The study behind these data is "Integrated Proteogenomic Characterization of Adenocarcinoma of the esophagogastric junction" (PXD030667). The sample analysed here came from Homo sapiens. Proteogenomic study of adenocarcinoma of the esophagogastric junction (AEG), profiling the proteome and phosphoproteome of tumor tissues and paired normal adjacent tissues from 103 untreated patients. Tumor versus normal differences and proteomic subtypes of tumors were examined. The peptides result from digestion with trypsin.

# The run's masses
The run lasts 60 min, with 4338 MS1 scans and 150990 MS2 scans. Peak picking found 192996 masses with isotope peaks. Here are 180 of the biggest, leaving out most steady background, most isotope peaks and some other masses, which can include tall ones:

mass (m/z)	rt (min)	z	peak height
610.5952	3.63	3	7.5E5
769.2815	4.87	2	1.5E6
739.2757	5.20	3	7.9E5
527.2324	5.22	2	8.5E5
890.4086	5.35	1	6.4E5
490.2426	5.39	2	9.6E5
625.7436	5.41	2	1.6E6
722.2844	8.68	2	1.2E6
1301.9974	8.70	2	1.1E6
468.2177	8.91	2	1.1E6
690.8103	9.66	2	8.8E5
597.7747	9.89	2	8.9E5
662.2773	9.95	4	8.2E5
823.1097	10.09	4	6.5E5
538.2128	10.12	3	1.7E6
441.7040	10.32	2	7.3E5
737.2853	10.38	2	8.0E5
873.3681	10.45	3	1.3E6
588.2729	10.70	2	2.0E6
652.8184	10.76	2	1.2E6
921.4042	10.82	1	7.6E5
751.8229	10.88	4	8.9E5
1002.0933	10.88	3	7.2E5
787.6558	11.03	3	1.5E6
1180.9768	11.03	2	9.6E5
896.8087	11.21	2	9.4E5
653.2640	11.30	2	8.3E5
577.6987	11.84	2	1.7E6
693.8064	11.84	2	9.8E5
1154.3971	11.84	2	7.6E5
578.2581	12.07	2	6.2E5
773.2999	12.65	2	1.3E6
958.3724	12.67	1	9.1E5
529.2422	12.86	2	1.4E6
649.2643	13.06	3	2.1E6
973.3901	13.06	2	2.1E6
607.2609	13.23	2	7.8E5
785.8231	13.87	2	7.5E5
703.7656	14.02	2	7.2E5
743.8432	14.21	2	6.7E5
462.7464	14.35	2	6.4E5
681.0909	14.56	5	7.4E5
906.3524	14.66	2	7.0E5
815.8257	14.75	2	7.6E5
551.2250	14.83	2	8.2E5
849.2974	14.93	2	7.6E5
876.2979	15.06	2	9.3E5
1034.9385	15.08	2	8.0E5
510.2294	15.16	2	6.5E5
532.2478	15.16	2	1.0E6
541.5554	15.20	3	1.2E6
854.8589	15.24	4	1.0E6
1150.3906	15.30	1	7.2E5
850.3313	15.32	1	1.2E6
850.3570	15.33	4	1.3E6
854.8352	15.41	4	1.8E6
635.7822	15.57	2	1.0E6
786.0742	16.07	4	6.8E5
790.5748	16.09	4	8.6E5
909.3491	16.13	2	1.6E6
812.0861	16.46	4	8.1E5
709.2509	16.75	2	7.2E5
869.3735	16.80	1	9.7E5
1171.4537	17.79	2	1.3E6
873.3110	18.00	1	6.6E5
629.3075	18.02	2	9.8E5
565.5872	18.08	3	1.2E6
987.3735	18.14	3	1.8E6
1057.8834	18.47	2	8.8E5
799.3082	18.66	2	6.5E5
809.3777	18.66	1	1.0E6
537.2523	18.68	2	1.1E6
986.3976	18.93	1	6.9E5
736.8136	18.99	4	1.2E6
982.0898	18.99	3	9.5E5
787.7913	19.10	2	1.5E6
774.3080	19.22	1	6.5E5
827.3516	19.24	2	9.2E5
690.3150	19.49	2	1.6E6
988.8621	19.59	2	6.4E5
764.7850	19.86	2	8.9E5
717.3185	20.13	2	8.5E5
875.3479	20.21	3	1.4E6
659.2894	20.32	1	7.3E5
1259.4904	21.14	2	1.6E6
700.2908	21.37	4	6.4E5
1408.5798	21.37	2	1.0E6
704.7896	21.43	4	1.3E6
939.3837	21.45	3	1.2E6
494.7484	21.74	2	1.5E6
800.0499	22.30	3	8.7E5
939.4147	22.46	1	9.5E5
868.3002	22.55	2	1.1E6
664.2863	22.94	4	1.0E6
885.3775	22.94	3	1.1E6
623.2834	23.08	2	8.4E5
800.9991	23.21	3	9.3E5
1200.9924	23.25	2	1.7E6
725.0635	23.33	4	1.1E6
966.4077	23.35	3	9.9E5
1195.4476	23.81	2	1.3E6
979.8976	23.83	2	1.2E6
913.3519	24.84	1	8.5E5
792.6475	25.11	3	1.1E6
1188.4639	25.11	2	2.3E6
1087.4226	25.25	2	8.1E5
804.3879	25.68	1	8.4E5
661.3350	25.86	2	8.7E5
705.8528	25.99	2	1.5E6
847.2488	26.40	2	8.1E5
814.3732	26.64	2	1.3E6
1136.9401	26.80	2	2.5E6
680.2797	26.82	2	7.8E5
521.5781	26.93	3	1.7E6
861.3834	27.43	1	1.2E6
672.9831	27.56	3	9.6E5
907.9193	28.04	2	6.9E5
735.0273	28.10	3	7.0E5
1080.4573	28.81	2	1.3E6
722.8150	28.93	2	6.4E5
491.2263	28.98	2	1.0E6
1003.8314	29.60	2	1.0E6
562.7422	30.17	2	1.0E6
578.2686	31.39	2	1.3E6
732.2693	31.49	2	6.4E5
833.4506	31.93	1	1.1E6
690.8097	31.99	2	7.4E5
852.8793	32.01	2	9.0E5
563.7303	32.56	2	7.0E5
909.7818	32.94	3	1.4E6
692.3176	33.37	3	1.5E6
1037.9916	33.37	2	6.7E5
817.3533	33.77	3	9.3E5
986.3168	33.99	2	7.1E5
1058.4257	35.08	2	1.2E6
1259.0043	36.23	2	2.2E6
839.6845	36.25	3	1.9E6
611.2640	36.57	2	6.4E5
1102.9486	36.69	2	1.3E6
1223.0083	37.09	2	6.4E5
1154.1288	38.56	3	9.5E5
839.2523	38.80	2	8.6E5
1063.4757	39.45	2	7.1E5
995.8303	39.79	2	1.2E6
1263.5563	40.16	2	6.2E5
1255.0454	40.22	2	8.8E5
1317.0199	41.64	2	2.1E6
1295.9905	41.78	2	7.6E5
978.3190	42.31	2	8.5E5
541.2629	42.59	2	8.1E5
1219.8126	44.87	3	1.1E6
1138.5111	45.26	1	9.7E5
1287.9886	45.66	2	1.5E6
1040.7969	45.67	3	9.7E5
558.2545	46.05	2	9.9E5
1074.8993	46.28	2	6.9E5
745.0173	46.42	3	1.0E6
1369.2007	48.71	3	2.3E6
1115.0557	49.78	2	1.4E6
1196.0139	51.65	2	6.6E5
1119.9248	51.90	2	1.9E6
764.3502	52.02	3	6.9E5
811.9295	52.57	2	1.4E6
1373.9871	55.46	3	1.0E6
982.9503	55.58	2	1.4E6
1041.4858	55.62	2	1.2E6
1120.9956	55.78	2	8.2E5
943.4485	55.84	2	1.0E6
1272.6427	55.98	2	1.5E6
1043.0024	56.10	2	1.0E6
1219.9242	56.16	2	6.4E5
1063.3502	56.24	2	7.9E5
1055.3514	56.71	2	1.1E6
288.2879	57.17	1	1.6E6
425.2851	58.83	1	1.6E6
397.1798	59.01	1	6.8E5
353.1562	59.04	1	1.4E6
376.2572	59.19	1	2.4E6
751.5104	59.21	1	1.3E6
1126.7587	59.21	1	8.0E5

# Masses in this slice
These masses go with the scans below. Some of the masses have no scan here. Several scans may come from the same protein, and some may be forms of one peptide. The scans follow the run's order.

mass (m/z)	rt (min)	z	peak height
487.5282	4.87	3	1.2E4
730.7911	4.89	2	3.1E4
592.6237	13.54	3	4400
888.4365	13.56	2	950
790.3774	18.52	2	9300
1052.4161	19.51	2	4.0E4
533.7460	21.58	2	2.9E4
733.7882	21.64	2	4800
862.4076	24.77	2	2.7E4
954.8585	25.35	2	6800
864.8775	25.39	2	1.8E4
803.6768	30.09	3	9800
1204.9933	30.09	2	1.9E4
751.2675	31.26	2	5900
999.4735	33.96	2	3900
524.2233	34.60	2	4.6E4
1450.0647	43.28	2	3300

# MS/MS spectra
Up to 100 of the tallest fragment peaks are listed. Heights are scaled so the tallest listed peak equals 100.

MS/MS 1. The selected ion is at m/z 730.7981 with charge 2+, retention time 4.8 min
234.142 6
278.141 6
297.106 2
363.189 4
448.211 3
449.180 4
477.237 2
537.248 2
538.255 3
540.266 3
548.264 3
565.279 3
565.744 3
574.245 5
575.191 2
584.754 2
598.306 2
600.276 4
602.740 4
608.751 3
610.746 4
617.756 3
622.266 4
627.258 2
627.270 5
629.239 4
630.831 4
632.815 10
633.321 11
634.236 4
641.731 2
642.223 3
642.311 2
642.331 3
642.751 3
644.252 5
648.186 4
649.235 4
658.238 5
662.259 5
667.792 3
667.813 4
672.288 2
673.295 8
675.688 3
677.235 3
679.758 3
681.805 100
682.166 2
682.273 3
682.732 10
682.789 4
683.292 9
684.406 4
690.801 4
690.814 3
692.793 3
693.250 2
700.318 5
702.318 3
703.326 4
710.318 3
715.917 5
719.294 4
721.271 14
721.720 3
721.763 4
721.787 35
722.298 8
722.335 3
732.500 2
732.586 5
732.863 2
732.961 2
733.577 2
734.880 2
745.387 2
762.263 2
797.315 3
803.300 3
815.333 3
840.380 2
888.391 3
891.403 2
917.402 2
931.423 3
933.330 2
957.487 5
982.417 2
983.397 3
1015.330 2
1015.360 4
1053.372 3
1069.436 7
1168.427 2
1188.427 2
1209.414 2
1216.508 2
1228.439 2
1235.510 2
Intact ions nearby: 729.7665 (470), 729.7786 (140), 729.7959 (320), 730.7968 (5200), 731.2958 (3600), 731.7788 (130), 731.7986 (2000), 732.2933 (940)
Sequence: HRNS(ph)ADYSSESK
Confidence: 99%
Peak assignments: {"681.805": "precursor-H3PO4++", "721.787": "precursor-H2O++", "683.292": "y6-NH3", "1069.436": "y10-H3PO4", "234.142": "y2", "700.318": "y6", "662.259": "y11++", "649.235": "b11-NH3++", "363.189": "y3", "797.315": "y7-H2O", "608.751": "b11-H3PO4++", "1053.372": "y9", "548.264": "b5-H3PO4", "815.333": "y7", "477.237": "b4-H3PO4", "1216.508": "b11-H3PO4", "537.248": "y5", "1209.414": "b10-H2O"}

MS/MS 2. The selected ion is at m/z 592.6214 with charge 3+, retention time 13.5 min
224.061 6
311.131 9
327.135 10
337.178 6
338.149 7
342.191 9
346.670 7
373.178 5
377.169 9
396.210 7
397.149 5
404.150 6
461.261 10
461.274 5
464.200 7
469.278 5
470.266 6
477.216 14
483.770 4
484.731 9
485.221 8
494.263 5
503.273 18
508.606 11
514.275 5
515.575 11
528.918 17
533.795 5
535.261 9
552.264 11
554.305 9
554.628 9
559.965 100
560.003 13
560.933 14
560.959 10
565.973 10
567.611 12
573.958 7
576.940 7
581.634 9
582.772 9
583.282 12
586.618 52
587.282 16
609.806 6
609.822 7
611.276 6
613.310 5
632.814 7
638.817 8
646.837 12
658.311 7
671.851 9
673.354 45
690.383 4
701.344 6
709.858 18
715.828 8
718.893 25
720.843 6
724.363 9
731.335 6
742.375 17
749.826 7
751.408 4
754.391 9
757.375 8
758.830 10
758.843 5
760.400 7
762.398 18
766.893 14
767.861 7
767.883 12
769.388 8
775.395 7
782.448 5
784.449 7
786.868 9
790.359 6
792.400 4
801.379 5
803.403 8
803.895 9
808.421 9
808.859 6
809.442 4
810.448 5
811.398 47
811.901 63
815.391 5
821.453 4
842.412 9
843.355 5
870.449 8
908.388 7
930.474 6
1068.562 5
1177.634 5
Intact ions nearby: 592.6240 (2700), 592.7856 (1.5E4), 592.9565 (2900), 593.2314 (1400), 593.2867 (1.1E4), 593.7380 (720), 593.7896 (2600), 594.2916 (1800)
Sequence: GPSNQKPVKS(ph)PDNSIK
Confidence: 99%
Peak assignments: {"559.965": "precursor-H3PO4+++", "811.901": "y14++ iso1", "586.618": "precursor-H2O+++", "811.398": "y14++", "673.354": "y6", "718.893": "y13-H3PO4++", "709.858": "b14-H3PO4++", "762.398": "y14-H3PO4++", "503.273": "b10-H3PO4++", "742.375": "y7-H3PO4", "646.837": "y11++", "767.883": "y13++", "552.264": "b10++", "808.421": "b8", "484.731": "y8++", "338.149": "b4-H2O", "658.311": "b12++", "396.210": "b8-NH3++", "346.670": "b7-NH3++", "749.826": "b14-H2O++", "337.178": "y6++", "758.843": "b14++", "815.391": "b15++", "533.795": "y10-H3PO4++", "461.274": "y4"}

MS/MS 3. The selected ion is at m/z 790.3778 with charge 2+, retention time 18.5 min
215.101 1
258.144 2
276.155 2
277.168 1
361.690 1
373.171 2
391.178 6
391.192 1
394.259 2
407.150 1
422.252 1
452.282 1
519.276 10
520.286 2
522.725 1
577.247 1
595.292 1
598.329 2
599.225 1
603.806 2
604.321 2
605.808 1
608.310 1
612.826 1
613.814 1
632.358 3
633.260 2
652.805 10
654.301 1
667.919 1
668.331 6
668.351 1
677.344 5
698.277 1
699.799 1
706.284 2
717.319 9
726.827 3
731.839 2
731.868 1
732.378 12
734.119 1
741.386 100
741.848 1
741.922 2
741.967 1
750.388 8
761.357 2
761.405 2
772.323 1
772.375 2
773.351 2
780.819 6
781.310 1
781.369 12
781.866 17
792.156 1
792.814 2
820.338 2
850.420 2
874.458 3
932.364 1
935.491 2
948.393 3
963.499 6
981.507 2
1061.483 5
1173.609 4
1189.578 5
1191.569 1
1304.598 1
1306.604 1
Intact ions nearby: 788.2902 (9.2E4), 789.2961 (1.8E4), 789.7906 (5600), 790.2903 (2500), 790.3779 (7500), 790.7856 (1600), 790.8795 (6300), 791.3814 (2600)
Sequence: unidentified

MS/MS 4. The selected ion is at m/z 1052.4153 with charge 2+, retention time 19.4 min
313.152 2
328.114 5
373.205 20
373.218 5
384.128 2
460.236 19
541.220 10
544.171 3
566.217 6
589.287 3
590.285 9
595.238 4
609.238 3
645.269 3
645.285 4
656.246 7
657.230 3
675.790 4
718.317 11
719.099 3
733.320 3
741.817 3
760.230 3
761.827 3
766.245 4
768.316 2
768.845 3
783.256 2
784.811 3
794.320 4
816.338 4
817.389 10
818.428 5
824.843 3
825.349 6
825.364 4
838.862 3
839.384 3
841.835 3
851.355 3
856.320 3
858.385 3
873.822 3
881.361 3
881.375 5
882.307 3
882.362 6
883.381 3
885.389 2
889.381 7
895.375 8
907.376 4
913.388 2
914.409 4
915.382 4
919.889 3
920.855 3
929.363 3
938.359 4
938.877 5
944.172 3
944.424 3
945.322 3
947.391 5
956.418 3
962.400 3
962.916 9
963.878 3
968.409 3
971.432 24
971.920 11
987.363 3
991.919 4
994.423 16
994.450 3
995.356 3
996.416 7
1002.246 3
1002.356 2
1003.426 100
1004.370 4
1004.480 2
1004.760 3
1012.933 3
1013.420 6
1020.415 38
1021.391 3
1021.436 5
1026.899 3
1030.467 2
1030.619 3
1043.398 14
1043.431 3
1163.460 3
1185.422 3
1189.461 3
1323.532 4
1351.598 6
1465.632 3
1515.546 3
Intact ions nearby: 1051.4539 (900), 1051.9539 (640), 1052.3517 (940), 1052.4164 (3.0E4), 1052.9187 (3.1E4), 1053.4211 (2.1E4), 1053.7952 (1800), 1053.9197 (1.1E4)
Sequence: IDENS(ph)DKEM(ox)EVEESPEK
Confidence: 99%
Peak assignments: {"1003.426": "precursor-H3PO4++", "1020.415": "precursor-CH4SO++", "373.205": "y3", "460.236": "y4", "1043.398": "precursor-H2O++", "718.317": "y6", "817.389": "y7", "541.220": "b5-H3PO4", "656.246": "b6-H3PO4", "889.381": "y15-H3PO4++", "938.359": "y15++", "595.238": "b10-H3PO4++", "841.835": "y14-CH4SO++", "873.822": "y14++", "589.287": "y5", "929.363": "y15-H2O++", "1189.461": "b10-H3PO4", "1515.546": "b12", "824.843": "y14-H3PO4++", "882.307": "b7", "1465.632": "y12", "733.320": "y12++", "987.363": "y16-NH3++", "913.388": "b8-H3PO4"}

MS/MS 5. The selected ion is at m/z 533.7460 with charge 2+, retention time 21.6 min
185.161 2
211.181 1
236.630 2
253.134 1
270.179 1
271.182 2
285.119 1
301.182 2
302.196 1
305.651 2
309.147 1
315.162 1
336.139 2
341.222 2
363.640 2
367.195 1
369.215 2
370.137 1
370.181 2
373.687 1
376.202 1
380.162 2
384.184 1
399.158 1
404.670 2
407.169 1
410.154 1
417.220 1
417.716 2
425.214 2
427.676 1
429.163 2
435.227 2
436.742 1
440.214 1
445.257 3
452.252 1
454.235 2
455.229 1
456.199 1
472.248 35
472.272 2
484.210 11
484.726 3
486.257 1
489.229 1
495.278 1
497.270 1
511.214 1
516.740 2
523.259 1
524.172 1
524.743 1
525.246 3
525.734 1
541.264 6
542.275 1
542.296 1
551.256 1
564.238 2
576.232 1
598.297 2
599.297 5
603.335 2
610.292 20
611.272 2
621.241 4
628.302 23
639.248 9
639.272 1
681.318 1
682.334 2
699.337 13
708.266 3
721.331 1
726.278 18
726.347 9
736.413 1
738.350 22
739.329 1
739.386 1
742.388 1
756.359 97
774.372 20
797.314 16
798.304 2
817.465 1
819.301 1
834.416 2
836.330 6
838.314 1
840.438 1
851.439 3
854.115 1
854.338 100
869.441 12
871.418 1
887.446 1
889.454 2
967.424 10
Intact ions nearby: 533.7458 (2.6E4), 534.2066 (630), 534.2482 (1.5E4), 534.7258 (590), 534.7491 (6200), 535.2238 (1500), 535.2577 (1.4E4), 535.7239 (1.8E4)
Sequence: VLGASS(ph)PEAR
Confidence: 99%
Peak assignments: {"854.338": "y8", "756.359": "y8-H3PO4", "472.248": "y4", "628.302": "y6-H3PO4", "726.278": "y6", "797.314": "y7", "699.337": "y7-H3PO4", "869.441": "y9-H3PO4", "484.210": "y9++", "967.424": "y9", "639.248": "y5", "541.264": "y5-H3PO4", "836.330": "y8-H2O", "621.241": "y5-H2O", "525.246": "precursor-NH3++", "708.266": "y6-H2O", "435.227": "y9-H3PO4++", "185.161": "a2", "363.640": "y6++", "454.235": "y4-H2O", "341.222": "b4", "270.179": "b3", "427.676": "y8++", "455.229": "y4-NH3", "497.270": "b6-H3PO4", "399.158": "y7++", "524.743": "precursor-H2O++"}

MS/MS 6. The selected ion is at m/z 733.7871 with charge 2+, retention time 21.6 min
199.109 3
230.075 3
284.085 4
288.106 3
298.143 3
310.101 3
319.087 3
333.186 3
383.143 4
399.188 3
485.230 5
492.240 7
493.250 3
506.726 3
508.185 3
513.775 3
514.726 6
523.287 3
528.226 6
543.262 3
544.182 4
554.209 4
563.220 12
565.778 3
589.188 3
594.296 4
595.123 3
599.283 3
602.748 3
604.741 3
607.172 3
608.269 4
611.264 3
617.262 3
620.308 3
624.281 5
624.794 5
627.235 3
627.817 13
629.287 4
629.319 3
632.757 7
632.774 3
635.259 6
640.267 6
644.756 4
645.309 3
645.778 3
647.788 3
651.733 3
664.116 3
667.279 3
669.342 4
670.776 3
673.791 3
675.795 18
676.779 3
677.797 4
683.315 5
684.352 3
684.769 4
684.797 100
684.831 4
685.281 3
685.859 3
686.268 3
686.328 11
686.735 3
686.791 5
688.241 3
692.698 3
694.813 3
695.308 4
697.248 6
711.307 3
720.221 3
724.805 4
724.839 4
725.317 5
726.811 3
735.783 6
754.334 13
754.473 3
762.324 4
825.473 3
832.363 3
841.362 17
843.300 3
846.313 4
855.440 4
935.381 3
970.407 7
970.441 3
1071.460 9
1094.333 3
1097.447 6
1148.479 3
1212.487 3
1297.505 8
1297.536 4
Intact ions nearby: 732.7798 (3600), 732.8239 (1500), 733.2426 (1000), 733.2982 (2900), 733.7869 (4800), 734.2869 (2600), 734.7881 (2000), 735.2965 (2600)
Sequence: VS(ph)ETESFDGNSSK
Confidence: 98%
Peak assignments: {"684.797": "precursor-H3PO4++", "841.362": "y8", "754.334": "y7", "1071.460": "y10", "970.407": "y9", "492.240": "y5", "528.226": "b5-H3PO4", "635.259": "y12-H3PO4++", "762.324": "b7-H3PO4", "399.188": "b4-H3PO4", "298.143": "b3-H3PO4"}

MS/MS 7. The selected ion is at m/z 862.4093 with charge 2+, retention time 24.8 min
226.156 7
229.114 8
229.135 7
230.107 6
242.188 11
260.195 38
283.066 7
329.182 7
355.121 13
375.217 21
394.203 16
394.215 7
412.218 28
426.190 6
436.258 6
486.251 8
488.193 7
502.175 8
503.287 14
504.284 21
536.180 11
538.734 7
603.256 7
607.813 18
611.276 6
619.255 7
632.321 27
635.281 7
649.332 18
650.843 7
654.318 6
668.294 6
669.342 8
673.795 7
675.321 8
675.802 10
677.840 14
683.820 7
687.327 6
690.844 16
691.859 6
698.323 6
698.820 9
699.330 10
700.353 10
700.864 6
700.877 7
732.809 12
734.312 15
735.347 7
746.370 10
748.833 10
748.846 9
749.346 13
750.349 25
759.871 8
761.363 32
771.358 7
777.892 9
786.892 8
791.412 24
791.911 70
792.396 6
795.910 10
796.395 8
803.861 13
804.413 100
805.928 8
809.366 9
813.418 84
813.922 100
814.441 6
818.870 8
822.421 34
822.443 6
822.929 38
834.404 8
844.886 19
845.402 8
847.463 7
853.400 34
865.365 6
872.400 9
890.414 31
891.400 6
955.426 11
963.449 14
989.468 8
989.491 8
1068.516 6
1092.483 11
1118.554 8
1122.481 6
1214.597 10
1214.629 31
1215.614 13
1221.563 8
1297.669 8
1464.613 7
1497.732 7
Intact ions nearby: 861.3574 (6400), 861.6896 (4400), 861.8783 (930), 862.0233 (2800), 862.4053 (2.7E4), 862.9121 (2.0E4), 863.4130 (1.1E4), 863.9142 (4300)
Sequence: VQTT(ph)PKVEEEQDLK
Confidence: 99%
Peak assignments: {"813.922": "precursor-H3PO4++ iso1", "813.418": "precursor-H3PO4++", "260.195": "y2", "853.400": "precursor-H2O++", "761.363": "y6", "1214.629": "y10", "890.414": "y7", "412.218": "b4-H3PO4", "632.321": "y5", "375.217": "y3", "607.813": "y10++", "649.332": "y11-H3PO4++", "963.449": "b8", "503.287": "y4", "749.346": "y12++ iso1", "803.861": "y13-H2O++", "732.809": "b12++", "1092.483": "b9", "748.846": "y12++", "872.400": "y7-H2O", "698.820": "y11++ iso1", "989.468": "y8", "834.404": "b7", "486.251": "y4-NH3", "1221.563": "b10", "502.175": "int(EEQD)", "1297.669": "y11-H3PO4", "735.347": "b6", "1464.613": "b12", "683.820": "b12-H3PO4++", "329.182": "b3", "611.276": "b10++", "698.323": "y11++"}

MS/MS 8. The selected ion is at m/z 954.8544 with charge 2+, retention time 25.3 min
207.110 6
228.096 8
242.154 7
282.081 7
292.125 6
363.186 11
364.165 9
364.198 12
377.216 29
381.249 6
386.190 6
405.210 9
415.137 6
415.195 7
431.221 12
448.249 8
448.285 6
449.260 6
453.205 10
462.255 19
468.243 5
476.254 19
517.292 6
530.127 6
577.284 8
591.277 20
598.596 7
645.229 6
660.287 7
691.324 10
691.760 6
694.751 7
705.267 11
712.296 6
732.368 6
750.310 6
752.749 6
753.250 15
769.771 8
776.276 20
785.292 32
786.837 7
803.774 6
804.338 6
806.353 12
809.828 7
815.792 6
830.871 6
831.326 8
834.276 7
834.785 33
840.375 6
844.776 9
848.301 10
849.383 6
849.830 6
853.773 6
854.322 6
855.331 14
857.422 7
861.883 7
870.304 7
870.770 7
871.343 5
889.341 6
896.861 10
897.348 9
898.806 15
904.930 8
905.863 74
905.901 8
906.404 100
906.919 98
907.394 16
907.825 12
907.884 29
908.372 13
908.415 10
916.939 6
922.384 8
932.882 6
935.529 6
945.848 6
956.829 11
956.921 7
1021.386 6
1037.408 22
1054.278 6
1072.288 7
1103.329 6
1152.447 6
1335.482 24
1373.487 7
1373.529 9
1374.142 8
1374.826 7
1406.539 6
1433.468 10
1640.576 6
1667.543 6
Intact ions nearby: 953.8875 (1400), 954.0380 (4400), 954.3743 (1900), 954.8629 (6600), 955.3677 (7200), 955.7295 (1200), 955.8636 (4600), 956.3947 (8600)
Sequence: LGAYADS(ph)DDDDNDVSEK
Confidence: 99%
Peak assignments: {"905.863": "precursor-H3PO4++", "785.292": "y14-H3PO4++", "377.216": "a4", "1335.482": "y12-H3PO4", "591.277": "b6", "476.254": "b5", "462.255": "y4", "806.353": "y7", "363.186": "y3", "1433.468": "y12", "691.324": "y6", "405.210": "b4", "577.284": "y5", "834.276": "y14++", "242.154": "b3", "660.287": "b7-H3PO4", "1406.539": "y13-H3PO4", "1667.543": "y14", "945.848": "precursor-H2O++", "752.749": "y13++"}

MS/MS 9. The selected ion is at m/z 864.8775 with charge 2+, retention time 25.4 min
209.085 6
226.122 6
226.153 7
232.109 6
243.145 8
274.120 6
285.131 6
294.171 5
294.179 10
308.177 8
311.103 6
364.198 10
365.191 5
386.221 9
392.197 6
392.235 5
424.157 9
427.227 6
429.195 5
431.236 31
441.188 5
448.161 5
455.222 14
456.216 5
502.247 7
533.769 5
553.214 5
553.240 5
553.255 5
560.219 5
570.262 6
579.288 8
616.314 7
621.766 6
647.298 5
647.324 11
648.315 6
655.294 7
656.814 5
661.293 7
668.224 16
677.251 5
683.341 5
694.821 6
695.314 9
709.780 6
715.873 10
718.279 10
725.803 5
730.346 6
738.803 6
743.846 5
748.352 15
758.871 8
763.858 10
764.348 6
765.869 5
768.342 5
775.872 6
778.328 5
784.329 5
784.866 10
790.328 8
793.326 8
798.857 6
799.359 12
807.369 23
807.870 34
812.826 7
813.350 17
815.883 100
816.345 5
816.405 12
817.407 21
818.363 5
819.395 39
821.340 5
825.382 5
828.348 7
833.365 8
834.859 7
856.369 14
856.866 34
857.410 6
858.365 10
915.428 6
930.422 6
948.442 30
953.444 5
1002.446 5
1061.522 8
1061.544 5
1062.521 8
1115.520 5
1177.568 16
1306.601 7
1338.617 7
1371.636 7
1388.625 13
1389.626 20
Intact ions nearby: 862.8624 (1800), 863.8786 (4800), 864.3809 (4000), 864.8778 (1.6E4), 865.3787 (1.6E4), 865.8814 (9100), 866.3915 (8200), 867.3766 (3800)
Sequence: NKT(ph)EDLEATSEHFK
Confidence: 99%
Peak assignments: {"815.883": "precursor-H3PO4++", "819.395": "y7", "807.870": "y13++", "431.236": "y3", "948.442": "y8", "1389.626": "y12-H3PO4 iso1", "668.224": "b5", "748.352": "y6", "455.222": "b4-H3PO4", "856.369": "precursor-NH3++", "1388.625": "y12-H3PO4", "799.359": "y13-H2O++ iso1", "647.324": "y5", "294.179": "y2", "718.279": "b12++", "424.157": "b3", "758.871": "y13-H3PO4++", "243.145": "b2", "1062.521": "y9 iso1", "1061.522": "y9", "798.857": "y13-H2O++", "226.122": "b2-NH3", "730.346": "y6-H2O", "709.780": "b12-NH3++", "930.422": "y8-H2O", "694.821": "y12-H3PO4++", "570.262": "b5-H3PO4", "285.131": "int(HF)", "429.195": "int(DLEA)", "683.341": "b6-H3PO4"}

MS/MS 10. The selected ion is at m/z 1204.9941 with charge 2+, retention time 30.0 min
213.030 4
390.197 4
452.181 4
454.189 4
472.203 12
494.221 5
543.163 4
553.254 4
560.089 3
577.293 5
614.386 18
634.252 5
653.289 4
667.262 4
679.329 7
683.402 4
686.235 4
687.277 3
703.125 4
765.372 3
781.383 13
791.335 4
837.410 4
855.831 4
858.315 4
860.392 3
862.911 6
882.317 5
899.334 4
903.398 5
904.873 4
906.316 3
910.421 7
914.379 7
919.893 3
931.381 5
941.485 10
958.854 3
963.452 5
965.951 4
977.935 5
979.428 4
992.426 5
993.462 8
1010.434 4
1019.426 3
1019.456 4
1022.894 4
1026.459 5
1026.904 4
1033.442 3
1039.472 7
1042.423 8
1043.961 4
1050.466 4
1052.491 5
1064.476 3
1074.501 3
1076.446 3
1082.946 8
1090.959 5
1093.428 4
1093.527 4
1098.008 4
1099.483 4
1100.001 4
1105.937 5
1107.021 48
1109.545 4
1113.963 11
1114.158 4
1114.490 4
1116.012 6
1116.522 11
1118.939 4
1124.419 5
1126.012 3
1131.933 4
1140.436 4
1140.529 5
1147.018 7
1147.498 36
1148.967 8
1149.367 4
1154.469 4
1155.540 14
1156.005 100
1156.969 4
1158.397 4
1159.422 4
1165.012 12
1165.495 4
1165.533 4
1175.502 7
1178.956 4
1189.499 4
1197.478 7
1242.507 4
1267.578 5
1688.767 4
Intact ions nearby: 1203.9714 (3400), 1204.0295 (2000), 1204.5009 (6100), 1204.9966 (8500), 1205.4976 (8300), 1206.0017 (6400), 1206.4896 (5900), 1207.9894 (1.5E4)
Sequence: IDENS(ph)DKEMEVEES(ph)PEKIK
Confidence: 99%
Peak assignments: {"1156.005": "precursor-H3PO4++", "614.386": "y5", "781.383": "y6", "472.203": "b4", "941.485": "y8-H3PO4", "1082.946": "b18-H3PO4++", "1039.472": "y8", "910.421": "y7", "1090.959": "y17++", "882.317": "b7", "1267.578": "y10", "1124.419": "b9-H2O", "454.189": "b4-H2O", "1099.483": "y18-H3PO4++", "683.402": "y6-H3PO4", "1131.933": "b18++"}

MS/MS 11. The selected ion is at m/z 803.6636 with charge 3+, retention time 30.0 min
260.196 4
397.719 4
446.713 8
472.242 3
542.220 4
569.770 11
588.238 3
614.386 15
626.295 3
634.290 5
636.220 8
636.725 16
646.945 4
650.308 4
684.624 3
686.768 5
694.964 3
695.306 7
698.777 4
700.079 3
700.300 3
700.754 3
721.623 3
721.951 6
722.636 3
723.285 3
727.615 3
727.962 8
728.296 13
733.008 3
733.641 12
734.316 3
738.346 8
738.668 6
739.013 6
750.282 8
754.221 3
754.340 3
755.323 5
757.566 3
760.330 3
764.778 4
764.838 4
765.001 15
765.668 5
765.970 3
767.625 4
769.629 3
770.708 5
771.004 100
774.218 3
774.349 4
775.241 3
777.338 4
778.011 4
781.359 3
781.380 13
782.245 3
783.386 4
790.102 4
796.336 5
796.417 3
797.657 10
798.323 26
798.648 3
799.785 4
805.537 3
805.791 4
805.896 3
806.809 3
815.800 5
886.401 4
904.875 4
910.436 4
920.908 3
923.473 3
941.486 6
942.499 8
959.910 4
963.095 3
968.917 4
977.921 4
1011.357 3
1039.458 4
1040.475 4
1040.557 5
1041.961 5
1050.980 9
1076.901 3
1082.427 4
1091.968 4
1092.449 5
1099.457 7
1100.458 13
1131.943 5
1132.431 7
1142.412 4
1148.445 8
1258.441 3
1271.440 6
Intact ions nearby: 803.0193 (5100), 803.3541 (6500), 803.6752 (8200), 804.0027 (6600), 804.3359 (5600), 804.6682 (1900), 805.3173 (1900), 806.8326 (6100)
Same neutral mass as scan 10, at another charge and at about the same time. Recurring here: scan 10's b18++, y5, y6, y7 and y8.
Sequence: IDENS(ph)DKEMEVEES(ph)PEKIK
Confidence: 99%
Peak assignments: {"771.004": "precursor-H3PO4+++", "614.386": "y5", "781.380": "y6", "569.770": "y9++", "797.657": "precursor-H2O+++", "446.713": "y7-H2O++", "636.220": "b10++", "750.282": "b12++", "1148.445": "y18++", "1099.457": "y18-H3PO4++", "1271.440": "b10", "941.486": "y8-H3PO4", "1040.557": "y9-H3PO4", "1131.943": "b18++", "755.323": "y12-H2O++", "1041.961": "y17-H3PO4++", "634.290": "y10++", "1039.458": "y8", "1142.412": "b9", "910.436": "y7", "1082.427": "y17-NH3++", "260.196": "y2", "805.791": "b13-H2O++", "754.221": "b6", "765.970": "y18+++", "1011.357": "b8"}

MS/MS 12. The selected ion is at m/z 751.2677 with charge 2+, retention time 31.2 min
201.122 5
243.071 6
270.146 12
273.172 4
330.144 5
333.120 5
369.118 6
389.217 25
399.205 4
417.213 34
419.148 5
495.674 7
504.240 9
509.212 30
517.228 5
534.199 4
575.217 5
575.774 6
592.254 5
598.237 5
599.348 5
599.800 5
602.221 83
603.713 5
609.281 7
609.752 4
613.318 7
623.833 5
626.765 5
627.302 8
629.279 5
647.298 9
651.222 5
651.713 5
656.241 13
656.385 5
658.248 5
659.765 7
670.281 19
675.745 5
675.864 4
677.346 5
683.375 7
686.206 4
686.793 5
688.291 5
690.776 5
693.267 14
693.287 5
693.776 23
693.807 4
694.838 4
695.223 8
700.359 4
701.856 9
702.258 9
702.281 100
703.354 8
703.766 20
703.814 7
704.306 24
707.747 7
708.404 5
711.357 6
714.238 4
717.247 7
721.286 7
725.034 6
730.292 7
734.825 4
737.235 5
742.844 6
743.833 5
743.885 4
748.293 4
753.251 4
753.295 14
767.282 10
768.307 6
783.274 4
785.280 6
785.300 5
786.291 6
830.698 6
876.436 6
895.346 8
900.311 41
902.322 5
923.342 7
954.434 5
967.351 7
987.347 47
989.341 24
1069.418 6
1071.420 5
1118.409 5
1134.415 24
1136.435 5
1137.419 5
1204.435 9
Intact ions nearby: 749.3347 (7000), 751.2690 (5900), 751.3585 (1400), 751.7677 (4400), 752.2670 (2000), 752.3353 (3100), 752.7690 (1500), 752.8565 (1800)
Sequence: SLS(ph)FSDEM(ox)SSC(cam)R
Confidence: 80%
Close rivals: S(ph)LSFSDEM(ox)SSC(cam)R - 20%
Peak assignments (first sequence): {"702.281": "precursor-H3PO4++", "602.221": "b5", "987.347": "y8", "900.311": "y7", "417.213": "b4-H3PO4", "509.212": "y4", "1134.415": "y9", "656.241": "y5", "270.146": "b3-H3PO4", "767.282": "y6-H2O", "504.240": "b5-H3PO4", "895.346": "b8-H3PO4", "707.747": "y11++", "717.247": "b6", "721.286": "y6-CH4SO", "1069.418": "b10-H3PO4", "785.300": "y6", "201.122": "b2", "651.222": "y10++"}

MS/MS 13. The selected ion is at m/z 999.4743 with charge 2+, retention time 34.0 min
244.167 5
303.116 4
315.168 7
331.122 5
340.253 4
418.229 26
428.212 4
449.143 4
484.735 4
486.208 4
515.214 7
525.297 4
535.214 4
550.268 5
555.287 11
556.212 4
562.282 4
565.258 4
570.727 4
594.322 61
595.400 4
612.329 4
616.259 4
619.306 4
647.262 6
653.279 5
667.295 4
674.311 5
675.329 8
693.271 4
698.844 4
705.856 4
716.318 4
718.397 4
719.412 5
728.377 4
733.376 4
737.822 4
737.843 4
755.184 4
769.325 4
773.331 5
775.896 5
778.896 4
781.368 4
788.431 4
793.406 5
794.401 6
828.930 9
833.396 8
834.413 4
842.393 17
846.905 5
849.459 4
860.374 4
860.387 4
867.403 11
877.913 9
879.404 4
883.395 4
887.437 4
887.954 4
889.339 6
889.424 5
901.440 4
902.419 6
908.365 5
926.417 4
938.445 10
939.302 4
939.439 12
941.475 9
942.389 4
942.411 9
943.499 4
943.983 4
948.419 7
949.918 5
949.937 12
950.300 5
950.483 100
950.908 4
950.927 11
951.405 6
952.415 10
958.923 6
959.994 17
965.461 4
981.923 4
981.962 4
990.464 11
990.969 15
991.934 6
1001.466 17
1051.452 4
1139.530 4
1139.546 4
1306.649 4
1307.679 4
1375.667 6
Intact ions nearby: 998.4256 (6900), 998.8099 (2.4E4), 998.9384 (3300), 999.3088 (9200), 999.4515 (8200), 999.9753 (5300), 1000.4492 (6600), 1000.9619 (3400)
Sequence: KDAPIS(ph)PASIASSSSTPSSK
Confidence: 95%
Peak assignments: {"950.483": "precursor-H3PO4++", "594.322": "b6-H3PO4", "418.229": "y4", "842.393": "y17++", "990.969": "precursor-NH3++", "867.403": "y9", "990.464": "precursor-H2O++", "938.445": "y10", "828.930": "y18-H3PO4++", "877.913": "y18++", "675.329": "y7-H2O", "833.396": "y17-H2O++", "315.168": "b3", "1375.667": "y15-H3PO4", "793.406": "y17-H3PO4++", "1306.649": "y14", "525.297": "b5", "926.417": "b19++", "860.387": "b8"}

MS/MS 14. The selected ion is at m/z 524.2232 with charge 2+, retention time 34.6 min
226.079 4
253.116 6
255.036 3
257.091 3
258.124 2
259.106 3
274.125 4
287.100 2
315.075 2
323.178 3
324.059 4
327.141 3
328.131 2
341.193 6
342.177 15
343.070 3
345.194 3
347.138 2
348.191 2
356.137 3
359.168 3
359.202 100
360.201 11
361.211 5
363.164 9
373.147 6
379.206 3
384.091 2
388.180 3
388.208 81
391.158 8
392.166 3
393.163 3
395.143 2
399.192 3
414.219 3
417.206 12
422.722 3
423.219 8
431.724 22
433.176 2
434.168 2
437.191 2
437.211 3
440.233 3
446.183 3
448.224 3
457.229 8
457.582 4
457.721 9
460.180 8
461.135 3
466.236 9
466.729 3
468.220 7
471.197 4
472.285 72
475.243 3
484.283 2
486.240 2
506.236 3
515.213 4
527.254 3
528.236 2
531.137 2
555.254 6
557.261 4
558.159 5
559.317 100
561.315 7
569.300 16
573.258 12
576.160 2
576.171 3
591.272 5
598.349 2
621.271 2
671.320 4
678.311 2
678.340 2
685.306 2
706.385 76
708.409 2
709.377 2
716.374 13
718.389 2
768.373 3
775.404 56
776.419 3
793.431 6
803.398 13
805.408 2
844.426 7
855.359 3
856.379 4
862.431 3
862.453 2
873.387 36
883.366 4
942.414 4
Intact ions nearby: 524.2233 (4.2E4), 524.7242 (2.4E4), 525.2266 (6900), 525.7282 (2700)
Sequence: SSS(ph)FSLPSR
Confidence: 99%
Peak assignments: {"559.317": "y5", "359.202": "y3", "388.208": "y7-H3PO4++", "706.385": "y6", "472.285": "y4", "775.404": "y7-H3PO4", "873.387": "y7", "431.724": "y8-H3PO4++", "342.177": "y3-NH3", "391.158": "b4-H3PO4", "341.193": "y3-H2O", "591.272": "b6-H3PO4", "558.159": "b5-H2O", "324.059": "b3-H2O", "576.171": "b5", "255.036": "int(SS(ph))", "862.431": "y8-H3PO4", "475.243": "precursor-H3PO4++", "315.075": "int(S(ph)F)", "348.191": "int(FSL)", "437.191": "y7++"}

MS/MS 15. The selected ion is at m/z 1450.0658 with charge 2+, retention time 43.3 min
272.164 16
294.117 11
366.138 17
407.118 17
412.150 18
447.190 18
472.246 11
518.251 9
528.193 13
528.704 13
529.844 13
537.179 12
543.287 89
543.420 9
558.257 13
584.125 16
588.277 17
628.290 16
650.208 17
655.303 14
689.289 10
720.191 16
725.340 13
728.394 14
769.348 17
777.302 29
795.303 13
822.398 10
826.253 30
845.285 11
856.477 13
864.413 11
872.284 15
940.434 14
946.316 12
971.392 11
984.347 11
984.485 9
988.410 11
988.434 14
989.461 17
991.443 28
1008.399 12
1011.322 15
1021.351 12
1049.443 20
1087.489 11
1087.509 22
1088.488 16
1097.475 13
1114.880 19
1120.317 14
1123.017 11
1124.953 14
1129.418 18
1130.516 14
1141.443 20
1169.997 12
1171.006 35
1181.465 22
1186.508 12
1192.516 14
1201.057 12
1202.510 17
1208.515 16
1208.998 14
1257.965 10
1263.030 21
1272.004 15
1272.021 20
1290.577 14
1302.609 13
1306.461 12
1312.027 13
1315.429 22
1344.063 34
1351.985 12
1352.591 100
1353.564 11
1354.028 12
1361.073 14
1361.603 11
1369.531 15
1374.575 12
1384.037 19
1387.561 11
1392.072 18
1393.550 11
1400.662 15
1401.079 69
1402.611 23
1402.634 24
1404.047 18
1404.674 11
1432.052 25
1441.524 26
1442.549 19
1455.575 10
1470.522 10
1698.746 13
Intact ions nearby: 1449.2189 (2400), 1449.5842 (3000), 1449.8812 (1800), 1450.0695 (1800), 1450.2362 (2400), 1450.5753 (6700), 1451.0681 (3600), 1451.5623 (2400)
Sequence: YDS(ph)DGEKS(ph)DDNLVVDVSNEDPSSPR
Confidence: 90%
Peak assignments: {"543.287": "y5", "1401.079": "precursor-H3PO4++", "777.302": "b7-H3PO4", "1441.524": "precursor-NH3++", "1087.509": "y10", "769.348": "y7-H2O", "1202.510": "y11", "1400.662": "y13", "988.434": "y9", "1169.997": "y21++", "1354.028": "b24-H2O++", "971.392": "y9-NH3"}

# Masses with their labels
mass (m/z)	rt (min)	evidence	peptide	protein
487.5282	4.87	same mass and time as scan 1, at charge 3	HRNS(ph)ADYSSESK	TLE4
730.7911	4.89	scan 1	HRNS(ph)ADYSSESK	TLE4
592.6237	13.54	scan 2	GPSNQKPVKS(ph)PDNSIK	RCOR1
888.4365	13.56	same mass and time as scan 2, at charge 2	GPSNQKPVKS(ph)PDNSIK	RCOR1
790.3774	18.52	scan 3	no label	-
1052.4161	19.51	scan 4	IDENS(ph)DKEM(ox)EVEESPEK	FNBP4
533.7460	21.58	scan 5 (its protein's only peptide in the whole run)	VLGASS(ph)PEAR	PHF11 (rests on one peptide)
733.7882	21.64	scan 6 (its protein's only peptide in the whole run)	VS(ph)ETESFDGNSSK	GRAMD1C (rests on one peptide)
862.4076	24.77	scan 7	VQTT(ph)PKVEEEQDLK	FNBP4
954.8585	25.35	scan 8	LGAYADS(ph)DDDDNDVSEK	FNBP4
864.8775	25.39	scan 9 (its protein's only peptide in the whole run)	NKT(ph)EDLEATSEHFK	VAMP8 (rests on one peptide)
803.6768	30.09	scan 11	IDENS(ph)DKEMEVEES(ph)PEKIK	FNBP4
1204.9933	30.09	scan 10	IDENS(ph)DKEMEVEES(ph)PEKIK	FNBP4
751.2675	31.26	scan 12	SLS(ph)FSDEM(ox)SSC(cam)R (site uncertain)	FAM53B
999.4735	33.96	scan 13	KDAPIS(ph)PASIASSSSTPSSK	TLE4
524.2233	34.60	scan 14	SSS(ph)FSLPSR	FAM53B
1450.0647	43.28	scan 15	YDS(ph)DGEKS(ph)DDNLVVDVSNEDPSSPR	TLE4

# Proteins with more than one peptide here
- Scans 1, 13 and 15: 3 peptides of Transducin-like enhancer protein 4 (TLE4, Q04727). These scans cover residues 219-230, 243-267 and 287-306 of its 773 residues.
- Scans 4, 7, 8, 10 and 11: 4 peptides of Formin-binding protein 4 (FNBP4, Q8N3X1). These scans cover residues 110-126 and 495-527 of its 1017 residues.
- Scans 12 and 14: 2 peptides of Protein FAM53B (FAM53B, Q14153). These scans cover residues 116-127 and 165-173 of its 422 residues.